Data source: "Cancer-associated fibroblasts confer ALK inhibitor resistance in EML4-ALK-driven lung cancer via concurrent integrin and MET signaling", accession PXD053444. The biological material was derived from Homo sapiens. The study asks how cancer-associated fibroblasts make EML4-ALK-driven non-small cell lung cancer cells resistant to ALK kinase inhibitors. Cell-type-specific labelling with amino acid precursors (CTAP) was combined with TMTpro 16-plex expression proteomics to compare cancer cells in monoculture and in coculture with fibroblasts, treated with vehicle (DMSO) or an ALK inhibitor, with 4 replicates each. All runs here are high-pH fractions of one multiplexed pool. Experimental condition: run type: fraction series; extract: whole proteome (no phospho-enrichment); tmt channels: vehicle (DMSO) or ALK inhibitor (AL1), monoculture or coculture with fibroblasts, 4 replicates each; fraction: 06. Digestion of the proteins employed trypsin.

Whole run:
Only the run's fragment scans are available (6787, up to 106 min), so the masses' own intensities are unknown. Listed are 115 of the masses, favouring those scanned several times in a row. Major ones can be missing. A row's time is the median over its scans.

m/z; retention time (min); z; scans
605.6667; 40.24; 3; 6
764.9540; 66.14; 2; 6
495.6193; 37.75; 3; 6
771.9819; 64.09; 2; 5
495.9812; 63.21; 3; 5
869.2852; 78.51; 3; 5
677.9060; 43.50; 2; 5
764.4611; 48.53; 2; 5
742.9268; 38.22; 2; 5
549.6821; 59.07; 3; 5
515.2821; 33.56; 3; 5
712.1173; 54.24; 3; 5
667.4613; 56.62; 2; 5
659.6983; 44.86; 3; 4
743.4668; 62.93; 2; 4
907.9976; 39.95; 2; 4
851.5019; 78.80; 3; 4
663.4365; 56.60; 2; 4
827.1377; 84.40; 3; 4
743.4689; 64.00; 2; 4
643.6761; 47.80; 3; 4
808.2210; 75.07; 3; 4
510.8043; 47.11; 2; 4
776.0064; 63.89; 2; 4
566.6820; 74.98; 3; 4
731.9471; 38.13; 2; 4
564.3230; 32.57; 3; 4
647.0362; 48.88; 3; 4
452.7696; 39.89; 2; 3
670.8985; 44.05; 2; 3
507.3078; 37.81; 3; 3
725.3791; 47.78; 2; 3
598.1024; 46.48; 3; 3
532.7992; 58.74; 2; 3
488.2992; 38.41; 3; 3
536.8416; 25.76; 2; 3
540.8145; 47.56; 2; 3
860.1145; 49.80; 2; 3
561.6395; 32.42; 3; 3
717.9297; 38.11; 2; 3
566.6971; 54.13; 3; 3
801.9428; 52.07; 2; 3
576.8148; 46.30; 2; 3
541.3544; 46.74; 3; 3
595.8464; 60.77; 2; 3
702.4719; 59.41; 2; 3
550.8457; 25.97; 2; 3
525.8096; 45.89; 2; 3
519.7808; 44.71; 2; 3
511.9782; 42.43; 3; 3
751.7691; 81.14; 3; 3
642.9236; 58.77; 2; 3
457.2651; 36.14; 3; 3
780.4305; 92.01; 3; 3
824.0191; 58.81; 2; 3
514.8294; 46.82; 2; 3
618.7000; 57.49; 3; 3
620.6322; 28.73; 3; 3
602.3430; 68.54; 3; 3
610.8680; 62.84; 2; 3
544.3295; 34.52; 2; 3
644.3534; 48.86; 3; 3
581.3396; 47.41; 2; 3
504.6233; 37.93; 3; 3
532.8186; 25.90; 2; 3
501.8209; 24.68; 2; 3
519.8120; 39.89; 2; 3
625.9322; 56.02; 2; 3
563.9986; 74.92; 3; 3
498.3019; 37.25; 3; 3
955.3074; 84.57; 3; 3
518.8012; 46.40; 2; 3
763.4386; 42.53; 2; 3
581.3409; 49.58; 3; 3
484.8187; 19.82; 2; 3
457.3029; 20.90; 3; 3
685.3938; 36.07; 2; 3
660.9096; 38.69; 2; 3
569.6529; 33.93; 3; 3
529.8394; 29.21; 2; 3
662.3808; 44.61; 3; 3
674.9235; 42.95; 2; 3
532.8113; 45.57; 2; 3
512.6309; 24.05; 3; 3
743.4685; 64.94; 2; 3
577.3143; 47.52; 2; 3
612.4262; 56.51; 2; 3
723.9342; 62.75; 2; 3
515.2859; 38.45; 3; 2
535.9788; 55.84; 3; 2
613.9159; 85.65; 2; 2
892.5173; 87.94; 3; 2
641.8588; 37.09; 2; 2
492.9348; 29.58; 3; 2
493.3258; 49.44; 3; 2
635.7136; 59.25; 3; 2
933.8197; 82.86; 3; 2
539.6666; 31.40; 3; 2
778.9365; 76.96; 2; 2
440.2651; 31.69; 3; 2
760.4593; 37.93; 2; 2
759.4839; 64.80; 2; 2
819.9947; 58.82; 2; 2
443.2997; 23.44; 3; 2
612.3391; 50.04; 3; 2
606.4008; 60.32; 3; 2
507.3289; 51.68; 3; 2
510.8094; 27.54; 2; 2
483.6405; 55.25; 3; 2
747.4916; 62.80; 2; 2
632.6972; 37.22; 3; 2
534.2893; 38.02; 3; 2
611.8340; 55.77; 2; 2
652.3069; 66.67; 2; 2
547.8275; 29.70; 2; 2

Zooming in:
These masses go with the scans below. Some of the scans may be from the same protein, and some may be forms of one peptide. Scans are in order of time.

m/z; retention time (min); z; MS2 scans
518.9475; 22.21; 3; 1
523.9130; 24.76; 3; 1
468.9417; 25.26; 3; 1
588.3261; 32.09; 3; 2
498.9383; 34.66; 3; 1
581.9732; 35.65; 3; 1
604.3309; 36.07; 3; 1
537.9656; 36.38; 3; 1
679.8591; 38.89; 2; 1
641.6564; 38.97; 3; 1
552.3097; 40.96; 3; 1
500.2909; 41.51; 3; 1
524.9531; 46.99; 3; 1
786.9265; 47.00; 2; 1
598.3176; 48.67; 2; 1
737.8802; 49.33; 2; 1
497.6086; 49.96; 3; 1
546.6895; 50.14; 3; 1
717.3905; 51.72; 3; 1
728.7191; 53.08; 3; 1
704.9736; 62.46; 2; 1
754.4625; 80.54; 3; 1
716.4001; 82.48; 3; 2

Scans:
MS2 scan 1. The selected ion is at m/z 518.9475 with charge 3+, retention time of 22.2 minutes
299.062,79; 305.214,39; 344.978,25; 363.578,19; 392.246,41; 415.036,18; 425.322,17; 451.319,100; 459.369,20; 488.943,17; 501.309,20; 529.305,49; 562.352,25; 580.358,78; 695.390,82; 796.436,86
Assigned peaks: 305.214 is tag ion, 392.246 is b1, 451.319 is y1, 501.309 is a2, 529.305 is b2, 562.352 is y2-18, 580.358 is y2, 695.390 is y3, 796.436 is y4
Best match: (tmtpro)-SHTETDEK(tmtpro) (near certain)
Source protein: PHD finger protein 21A (PHF21A, Q96BD5)

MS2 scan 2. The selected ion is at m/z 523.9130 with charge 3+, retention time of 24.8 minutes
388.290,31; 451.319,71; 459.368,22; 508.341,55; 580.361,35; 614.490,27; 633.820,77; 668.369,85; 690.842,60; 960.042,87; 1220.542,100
Assigned peaks: 451.319 is y1, 508.341 is y2, 633.820 is y8^2+, 668.369 is y3, 690.842 is y9^2+
Best match: (ac)-M(ox)NPNC(cam)ARC(cam)GK(tmtpro) (near certain)
Source protein: LIM and SH3 domain protein 1 (LASP1, Q14847)

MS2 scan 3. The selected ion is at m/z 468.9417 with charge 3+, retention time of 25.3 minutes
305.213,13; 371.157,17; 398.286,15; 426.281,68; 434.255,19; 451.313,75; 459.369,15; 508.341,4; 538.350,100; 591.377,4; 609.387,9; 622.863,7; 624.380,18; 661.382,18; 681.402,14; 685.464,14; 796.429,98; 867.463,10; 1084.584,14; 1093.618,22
Assigned peaks: 305.213 is tag ion, 371.157 is internal-PTGD, 398.286 is a4, 426.281 is b4, 538.350 is y2, 591.377 is y3-18, 609.387 is y3, 624.380 is b6, 681.402 is b7, 796.429 is b8, 867.463 is b9
Best match: VRAVPTGDASK(tmtpro) (near certain)
Source protein: Filamin-A (FLNA, P21333)

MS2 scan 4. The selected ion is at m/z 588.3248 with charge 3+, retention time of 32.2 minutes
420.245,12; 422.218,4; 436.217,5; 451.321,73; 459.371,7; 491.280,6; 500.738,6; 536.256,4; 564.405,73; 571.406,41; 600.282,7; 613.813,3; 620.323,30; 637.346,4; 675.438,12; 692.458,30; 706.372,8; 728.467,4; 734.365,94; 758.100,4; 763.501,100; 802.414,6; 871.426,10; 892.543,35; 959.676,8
Assigned peaks: 420.245 is b1, 436.217 is b5^2+, 451.321 is y1, 491.280 is b2, 500.738 is b6^2+, 536.256 is b7^2+, 564.405 is y2, 600.282 is b8^2+, 620.323 is b3, 675.438 is y3-17, 692.458 is y3, 706.372 is a4, 734.365 is b4, 763.501 is y4, 871.426 is b5, 892.543 is y5
Best match: (tmtpro)-DAENHEAQLK(tmtpro) (near certain)
Source protein: Nuclear migration protein nudC (NUDC, Q9Y266)

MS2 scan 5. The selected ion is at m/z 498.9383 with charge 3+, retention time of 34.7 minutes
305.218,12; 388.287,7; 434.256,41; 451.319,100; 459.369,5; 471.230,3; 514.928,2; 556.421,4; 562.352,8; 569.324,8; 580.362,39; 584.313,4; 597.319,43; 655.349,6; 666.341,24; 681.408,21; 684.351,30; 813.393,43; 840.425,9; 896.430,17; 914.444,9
Assigned peaks: 434.256 is b1, 451.319 is y1, 562.352 is y2-18, 569.324 is a2, 580.362 is y2, 597.319 is b2, 666.341 is b3-18, 681.408 is y3, 684.351 is b3, 813.393 is b4, 896.430 is b5-18, 914.444 is b5
Best match: (tmtpro)-EYSETEK(tmtpro) as its M+1 isotope (near certain)
Source protein: Multidrug resistance-associated protein 1 (ABCC1, P33527)

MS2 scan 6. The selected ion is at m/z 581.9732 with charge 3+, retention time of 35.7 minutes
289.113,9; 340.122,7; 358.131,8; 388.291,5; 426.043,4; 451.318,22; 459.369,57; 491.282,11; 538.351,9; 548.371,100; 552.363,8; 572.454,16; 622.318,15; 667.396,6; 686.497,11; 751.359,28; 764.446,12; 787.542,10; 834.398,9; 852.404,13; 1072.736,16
Assigned peaks: 451.318 is y1, 491.282 is b2, 548.371 is y2, 622.318 is b3, 751.359 is b4, 834.398 is b5-18, 852.404 is b5
Best match: (tmtpro)-GEMETESQPK(tmtpro) (near certain)
Source protein: PABIR family member 2 (PABIR2, Q7Z309)

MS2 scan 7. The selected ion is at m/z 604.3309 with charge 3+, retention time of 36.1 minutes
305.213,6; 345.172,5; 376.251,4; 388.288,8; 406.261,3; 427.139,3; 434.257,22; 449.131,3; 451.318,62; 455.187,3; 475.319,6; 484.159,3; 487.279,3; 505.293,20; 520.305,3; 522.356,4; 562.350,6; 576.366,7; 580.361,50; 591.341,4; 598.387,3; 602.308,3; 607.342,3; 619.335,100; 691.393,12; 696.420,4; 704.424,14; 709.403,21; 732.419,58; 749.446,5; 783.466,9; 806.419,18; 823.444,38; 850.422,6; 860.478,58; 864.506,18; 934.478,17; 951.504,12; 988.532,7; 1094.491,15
Assigned peaks: 305.213 is tag ion, 406.261 is a1, 434.257 is b1, 451.318 is y1, 487.279 is b2-18, 505.293 is b2, 562.350 is y2-18, 580.361 is y2, 591.341 is a3, 602.308 is b3-17, 619.335 is b3, 691.393 is y3-18, 704.424 is a4, 709.403 is y3, 732.419 is b4, 806.419 is y4-17, 823.444 is y4, 860.478 is b5, 934.478 is y5-17, 951.504 is y5, 988.532 is b6
Best match: (tmtpro)-EANLQQNEEK(tmtpro) (near certain)
Source protein: Serine/threonine-protein phosphatase 4 regulatory subunit 2 (PPP4R2, Q9NY27)

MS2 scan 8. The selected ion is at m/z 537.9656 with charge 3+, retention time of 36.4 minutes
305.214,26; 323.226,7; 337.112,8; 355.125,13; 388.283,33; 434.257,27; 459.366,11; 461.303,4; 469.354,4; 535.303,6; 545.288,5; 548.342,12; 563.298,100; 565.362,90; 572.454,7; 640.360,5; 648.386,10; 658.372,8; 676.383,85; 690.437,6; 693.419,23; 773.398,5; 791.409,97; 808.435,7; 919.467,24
Assigned peaks: 305.214 is tag ion, 434.257 is b1, 535.303 is a2, 545.288 is b2-18, 563.298 is b2, 565.362 is y2, 648.386 is a3, 658.372 is b3-18, 676.383 is b3, 693.419 is y3, 773.398 is b4-18, 791.409 is b4, 919.467 is b5
Best match: (tmtpro)-EELDQQNK(tmtpro) (near certain)
Source protein: Golgin subfamily A member 4 (GOLGA4, Q13439)

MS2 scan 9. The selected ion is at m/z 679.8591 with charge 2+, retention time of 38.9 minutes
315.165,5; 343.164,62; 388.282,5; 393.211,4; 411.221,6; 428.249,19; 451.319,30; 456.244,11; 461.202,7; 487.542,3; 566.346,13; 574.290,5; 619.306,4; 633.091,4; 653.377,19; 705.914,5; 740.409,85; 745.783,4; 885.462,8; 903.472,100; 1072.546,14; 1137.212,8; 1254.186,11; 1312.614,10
Assigned peaks: 315.165 is a3, 343.164 is b3, 428.249 is a4, 451.319 is y1, 456.244 is b4, 566.346 is y2, 619.306 is b5, 653.377 is y3, 740.409 is y4, 885.462 is y5-18, 903.472 is y5
Best match: LDNIYSSDK(tmtpro) (near certain)
Source protein: Apolipoprotein B-100 (APOB, P04114)

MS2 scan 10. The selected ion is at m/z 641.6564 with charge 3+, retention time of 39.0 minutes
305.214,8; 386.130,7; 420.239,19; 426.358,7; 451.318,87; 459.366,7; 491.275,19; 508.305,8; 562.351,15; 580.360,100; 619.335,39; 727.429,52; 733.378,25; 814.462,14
Assigned peaks: 305.214 is tag ion, 420.239 is b1, 451.318 is y1, 491.275 is b2, 562.351 is y2-18, 580.360 is y2, 619.335 is b3, 727.429 is y3, 733.378 is b4, 814.462 is y4
Best match: (tmtpro)-DAQNSSDSSFEK(tmtpro) (near certain)
Source protein: ATPase family AAA domain-containing protein 2 (ATAD2, Q6PL18)

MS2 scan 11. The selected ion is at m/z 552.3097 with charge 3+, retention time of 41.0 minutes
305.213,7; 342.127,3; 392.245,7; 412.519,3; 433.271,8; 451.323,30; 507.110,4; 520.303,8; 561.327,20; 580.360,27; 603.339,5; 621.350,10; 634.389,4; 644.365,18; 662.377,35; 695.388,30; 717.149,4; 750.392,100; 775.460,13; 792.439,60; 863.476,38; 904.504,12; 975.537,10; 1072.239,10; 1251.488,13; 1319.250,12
Assigned peaks: 305.213 is tag ion, 342.127 is internal-PDE, 392.245 is b1, 451.323 is y1, 520.303 is b2, 580.360 is y2, 603.339 is b3-18, 621.350 is b3, 695.388 is y3, 750.392 is b4, 792.439 is y4, 863.476 is b5
Best match: (tmtpro)-SQTELPDEK(tmtpro) (near certain)
Source protein: Ribonucleases P/MRP protein subunit POP1 (POP1, Q99575)

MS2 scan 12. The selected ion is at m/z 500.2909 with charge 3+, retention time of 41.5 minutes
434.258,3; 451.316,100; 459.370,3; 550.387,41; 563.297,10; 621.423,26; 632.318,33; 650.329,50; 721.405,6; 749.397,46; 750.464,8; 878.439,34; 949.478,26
Assigned peaks: 434.258 is b1, 451.316 is y1, 550.387 is y2, 563.297 is b2, 621.423 is y3, 632.318 is b3-18, 650.329 is b3, 721.405 is a4, 749.397 is b4, 750.464 is y4, 878.439 is b5, 949.478 is b6
Best match: (tmtpro)-EESVEAVK(tmtpro) (near certain)
Source protein: Nestin (NES, P48681)

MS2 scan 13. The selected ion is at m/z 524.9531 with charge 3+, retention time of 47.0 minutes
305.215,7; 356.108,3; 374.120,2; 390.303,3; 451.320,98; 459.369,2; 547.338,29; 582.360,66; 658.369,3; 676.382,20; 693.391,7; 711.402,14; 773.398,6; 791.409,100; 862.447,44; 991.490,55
Assigned peaks: 305.215 is tag ion, 356.108 is internal-EED-18, 374.120 is internal-EED, 390.303 is a1, 451.320 is y1, 547.338 is b2, 582.360 is y2, 658.369 is b3-18, 676.382 is b3, 693.391 is y3-18, 711.402 is y3, 773.398 is b4-18, 791.409 is b4, 862.447 is b5, 991.490 is b6
Best match: (tmtpro)-LEEDAEMK(tmtpro) (near certain)
Source protein: Lupus La protein (SSB, P05455)

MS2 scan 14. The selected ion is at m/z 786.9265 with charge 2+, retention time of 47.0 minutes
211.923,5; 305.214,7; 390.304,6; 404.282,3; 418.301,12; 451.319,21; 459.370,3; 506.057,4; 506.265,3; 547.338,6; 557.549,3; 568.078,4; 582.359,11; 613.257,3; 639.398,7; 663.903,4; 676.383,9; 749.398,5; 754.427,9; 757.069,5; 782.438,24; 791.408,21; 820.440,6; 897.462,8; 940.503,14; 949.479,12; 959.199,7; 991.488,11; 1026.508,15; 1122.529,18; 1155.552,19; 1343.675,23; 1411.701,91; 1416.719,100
The same neutral mass as scan 13, at another charge and at about the same time. The peaks in common include scan 13's b2, b3, b4, b6, y1 and y2.
Assigned peaks: 305.214 is tag ion, 390.304 is a1, 418.301 is b1, 451.319 is y1, 547.338 is b2, 582.359 is y2, 676.383 is b3, 782.438 is y4, 791.408 is b4, 897.462 is y5, 991.488 is b6, 1026.508 is y6, 1122.529 is b7, 1155.552 is y7
Best match: (tmtpro)-LEEDAEMK(tmtpro) (near certain)
Source protein: Lupus La protein (SSB, P05455)

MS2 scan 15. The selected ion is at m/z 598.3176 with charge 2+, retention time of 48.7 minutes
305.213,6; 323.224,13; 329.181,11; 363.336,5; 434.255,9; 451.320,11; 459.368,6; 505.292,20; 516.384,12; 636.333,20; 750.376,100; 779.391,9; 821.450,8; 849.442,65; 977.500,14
Assigned peaks: 305.213 is tag ion, 329.181 is y3-18, 434.255 is b1, 505.292 is b2, 636.333 is b3, 750.376 is b4, 821.450 is a5, 849.442 is b5, 977.500 is b6
Best match: (tmtpro)-EAMNVQTV (very likely)
Source protein: NADP-dependent malic enzyme, mitochondrial (ME3, Q16798)

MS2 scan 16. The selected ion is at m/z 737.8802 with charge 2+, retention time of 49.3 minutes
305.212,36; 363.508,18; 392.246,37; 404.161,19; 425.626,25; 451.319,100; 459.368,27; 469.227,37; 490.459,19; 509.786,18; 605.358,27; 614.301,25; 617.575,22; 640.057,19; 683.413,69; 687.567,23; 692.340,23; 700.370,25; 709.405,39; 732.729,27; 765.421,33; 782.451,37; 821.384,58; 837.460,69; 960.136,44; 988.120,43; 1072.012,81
Assigned peaks: no ion series assigned
Best match: unassigned

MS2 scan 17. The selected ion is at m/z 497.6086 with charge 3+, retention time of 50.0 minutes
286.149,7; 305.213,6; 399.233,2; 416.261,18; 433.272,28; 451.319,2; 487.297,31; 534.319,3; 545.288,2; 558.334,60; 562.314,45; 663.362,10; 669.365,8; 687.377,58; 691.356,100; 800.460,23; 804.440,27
Assigned peaks: 286.149 is y2-17, 305.213 is tag ion, 399.233 is y3-17, 416.261 is y3, 433.272 is b1, 487.297 is y4, 534.319 is a2, 545.288 is b2-17, 558.334 is y5, 562.314 is b2, 663.362 is a3, 669.365 is y6-18, 687.377 is y6, 691.356 is b3, 800.460 is y7, 804.440 is b4
Best match: (tmtpro)-QEELEAALQR (near certain)
Source protein: Keratin, type II cytoskeletal 7 (KRT7, P08729) (or a close relative)

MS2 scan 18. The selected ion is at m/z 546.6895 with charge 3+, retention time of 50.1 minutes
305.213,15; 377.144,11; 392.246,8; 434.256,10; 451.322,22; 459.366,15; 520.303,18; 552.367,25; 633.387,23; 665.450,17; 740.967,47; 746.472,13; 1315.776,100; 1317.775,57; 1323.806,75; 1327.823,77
Assigned peaks: 305.213 is tag ion, 392.246 is b1, 451.322 is y1, 520.303 is b2, 552.367 is y2, 633.387 is b3, 665.450 is y3, 746.472 is b4
Best match: (tmtpro)-SQLIARLTK(tmtpro) (near certain)
Source protein: Cell division cycle and apoptosis regulator protein 1 (CCAR1, Q8IX12)

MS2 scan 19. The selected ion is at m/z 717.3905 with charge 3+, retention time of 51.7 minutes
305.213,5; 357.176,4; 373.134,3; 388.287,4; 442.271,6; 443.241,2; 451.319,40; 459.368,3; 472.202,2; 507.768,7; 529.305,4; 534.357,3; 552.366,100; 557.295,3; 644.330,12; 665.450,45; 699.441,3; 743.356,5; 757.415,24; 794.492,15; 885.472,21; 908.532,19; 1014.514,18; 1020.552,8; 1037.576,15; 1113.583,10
Assigned peaks: 305.213 is tag ion, 357.176 is internal-DLQ, 373.134 is internal-ENE, 442.271 is b1, 443.241 is b5^2+, 451.319 is y1, 472.202 is internal-EVEN, 529.305 is b2, 534.357 is y2-18, 552.366 is y2, 557.295 is b7^2+, 644.330 is b3, 665.450 is y3, 743.356 is b10^2+, 757.415 is b4, 794.492 is y4, 885.472 is b5, 908.532 is y5, 1014.514 is b6, 1020.552 is y6-17, 1037.576 is y6, 1113.583 is b7
Best match: (tmtpro)-HSDLQEVENEITK(tmtpro) (near certain)
Source protein: Protein HEG homolog 1 (HEG1, Q9ULI3)

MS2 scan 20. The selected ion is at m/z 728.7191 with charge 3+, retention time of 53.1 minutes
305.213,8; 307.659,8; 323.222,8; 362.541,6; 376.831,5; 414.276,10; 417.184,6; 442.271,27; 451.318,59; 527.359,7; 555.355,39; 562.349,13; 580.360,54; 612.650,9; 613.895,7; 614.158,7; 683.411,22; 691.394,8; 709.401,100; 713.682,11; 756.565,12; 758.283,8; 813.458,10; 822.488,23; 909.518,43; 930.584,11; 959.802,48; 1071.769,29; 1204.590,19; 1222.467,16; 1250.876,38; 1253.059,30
Assigned peaks: 305.213 is tag ion, 414.276 is a1, 442.271 is b1, 451.318 is y1, 527.359 is a2, 555.355 is b2, 562.349 is y2-18, 580.360 is y2, 683.411 is b3, 691.394 is y3-18, 709.401 is y3, 822.488 is y4, 909.518 is y5
Best match: (tmtpro)-HLQEEFDASLEEK(tmtpro) as its M+1 isotope (near certain)
Source protein: Golgin subfamily A member 4 (GOLGA4, Q13439)

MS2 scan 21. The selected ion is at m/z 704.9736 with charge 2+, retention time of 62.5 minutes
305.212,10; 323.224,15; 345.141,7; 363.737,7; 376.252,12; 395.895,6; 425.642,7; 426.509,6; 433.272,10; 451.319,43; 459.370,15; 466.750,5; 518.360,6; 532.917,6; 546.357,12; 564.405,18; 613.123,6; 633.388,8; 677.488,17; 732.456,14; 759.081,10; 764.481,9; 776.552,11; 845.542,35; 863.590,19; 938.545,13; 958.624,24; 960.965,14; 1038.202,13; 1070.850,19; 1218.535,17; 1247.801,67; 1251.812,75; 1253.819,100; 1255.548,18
Assigned peaks: 305.212 is tag ion, 376.252 is b1, 433.272 is b2, 451.319 is y1, 518.360 is a3, 546.357 is b3, 564.405 is y2, 633.388 is b4, 677.488 is y3, 732.456 is b5, 776.552 is y4, 845.542 is b6, 863.590 is y5, 958.624 is b7
Best match: (tmtpro)-AGLSVLLK(tmtpro) (near certain)
Source protein: GPI-anchor transamidase component PIGT (PIGT, Q969N2)

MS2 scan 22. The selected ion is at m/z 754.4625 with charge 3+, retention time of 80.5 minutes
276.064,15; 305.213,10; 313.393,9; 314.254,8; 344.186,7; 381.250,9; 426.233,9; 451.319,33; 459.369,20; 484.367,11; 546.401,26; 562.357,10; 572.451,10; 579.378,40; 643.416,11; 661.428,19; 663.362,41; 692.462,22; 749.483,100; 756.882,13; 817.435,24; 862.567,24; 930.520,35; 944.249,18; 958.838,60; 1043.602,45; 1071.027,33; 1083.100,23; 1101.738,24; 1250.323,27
Assigned peaks: 305.213 is tag ion, 381.250 is internal-PGLL, 451.319 is y1, 562.357 is y2-17, 579.378 is y2, 663.362 is b3, 692.462 is y3, 749.483 is y4, 817.435 is b5, 862.567 is y5, 930.520 is b6, 1043.602 is b7
Best match: (tmtpro)-ETQPGLLVASVLGLQK(tmtpro) (near certain)
Source protein: BLOC-2 complex member HPS3 (HPS3, Q969F9)

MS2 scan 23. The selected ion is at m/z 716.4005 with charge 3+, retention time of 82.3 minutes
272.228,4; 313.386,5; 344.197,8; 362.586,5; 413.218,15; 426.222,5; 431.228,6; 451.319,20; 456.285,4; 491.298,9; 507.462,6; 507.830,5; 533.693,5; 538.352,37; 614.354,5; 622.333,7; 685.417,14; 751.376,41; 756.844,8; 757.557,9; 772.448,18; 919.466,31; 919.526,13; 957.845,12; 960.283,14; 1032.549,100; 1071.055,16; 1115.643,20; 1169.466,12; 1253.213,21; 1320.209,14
Assigned peaks: 344.197 is internal-PVF, 431.228 is internal-PVFS, 451.319 is y1, 491.298 is b1, 538.352 is y2, 622.333 is b2, 685.417 is y3, 751.376 is b3, 772.448 is y4, 919.466 is b5, 919.526 is y5, 1032.549 is b6, 1115.643 is y7
Best match: (tmtpro)-WMEPAIPVFSFSK(tmtpro) (near certain)
Source protein: Protein O-glucosyltransferase 1 (POGLUT1, Q8NBL1)

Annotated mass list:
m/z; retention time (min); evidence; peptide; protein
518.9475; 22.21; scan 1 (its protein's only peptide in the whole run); (tmtpro)-SHTETDEK(tmtpro); PHF21A (rests on one peptide)
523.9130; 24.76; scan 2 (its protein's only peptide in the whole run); (ac)-M(ox)NPNC(cam)ARC(cam)GK(tmtpro); LASP1 (rests on one peptide)
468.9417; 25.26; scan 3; VRAVPTGDASK(tmtpro); FLNA
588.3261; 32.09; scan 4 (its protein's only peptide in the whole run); (tmtpro)-DAENHEAQLK(tmtpro); NUDC (rests on one peptide)
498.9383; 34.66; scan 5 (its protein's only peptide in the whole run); (tmtpro)-EYSETEK(tmtpro) as its M+1 isotope; ABCC1 (rests on one peptide)
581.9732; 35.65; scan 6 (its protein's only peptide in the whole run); (tmtpro)-GEMETESQPK(tmtpro); PABIR2 (rests on one peptide)
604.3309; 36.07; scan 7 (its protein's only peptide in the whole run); (tmtpro)-EANLQQNEEK(tmtpro); PPP4R2 (rests on one peptide)
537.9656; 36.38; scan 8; (tmtpro)-EELDQQNK(tmtpro); GOLGA4
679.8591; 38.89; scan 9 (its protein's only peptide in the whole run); LDNIYSSDK(tmtpro); APOB (rests on one peptide)
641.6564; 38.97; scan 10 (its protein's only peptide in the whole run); (tmtpro)-DAQNSSDSSFEK(tmtpro); ATAD2 (rests on one peptide)
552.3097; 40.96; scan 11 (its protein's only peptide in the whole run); (tmtpro)-SQTELPDEK(tmtpro); POP1 (rests on one peptide)
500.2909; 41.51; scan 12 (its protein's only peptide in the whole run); (tmtpro)-EESVEAVK(tmtpro); NES (rests on one peptide)
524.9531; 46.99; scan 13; (tmtpro)-LEEDAEMK(tmtpro); SSB
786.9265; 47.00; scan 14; (tmtpro)-LEEDAEMK(tmtpro); SSB
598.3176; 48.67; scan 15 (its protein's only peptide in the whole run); (tmtpro)-EAMNVQTV; ME3 (rests on one peptide)
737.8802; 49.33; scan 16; unlabelled; -
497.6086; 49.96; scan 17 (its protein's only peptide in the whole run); (tmtpro)-QEELEAALQR; KRT7 (or a close relative) (rests on one peptide)
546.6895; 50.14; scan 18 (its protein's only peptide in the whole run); (tmtpro)-SQLIARLTK(tmtpro); CCAR1 (rests on one peptide)
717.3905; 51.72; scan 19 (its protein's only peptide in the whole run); (tmtpro)-HSDLQEVENEITK(tmtpro); HEG1 (rests on one peptide)
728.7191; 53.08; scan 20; (tmtpro)-HLQEEFDASLEEK(tmtpro) as its M+1 isotope; GOLGA4
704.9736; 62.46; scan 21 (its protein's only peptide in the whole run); (tmtpro)-AGLSVLLK(tmtpro); PIGT (rests on one peptide)
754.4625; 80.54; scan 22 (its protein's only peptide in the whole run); (tmtpro)-ETQPGLLVASVLGLQK(tmtpro); HPS3 (rests on one peptide)
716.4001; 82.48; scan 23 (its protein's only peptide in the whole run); (tmtpro)-WMEPAIPVFSFSK(tmtpro); POGLUT1 (rests on one peptide)

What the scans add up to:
- Scans 8 and 20: 2 peptides of Golgin subfamily A member 4 (GOLGA4, Q13439). These scans cover residues 205-217 and 1486-1493 of its 2230 residues.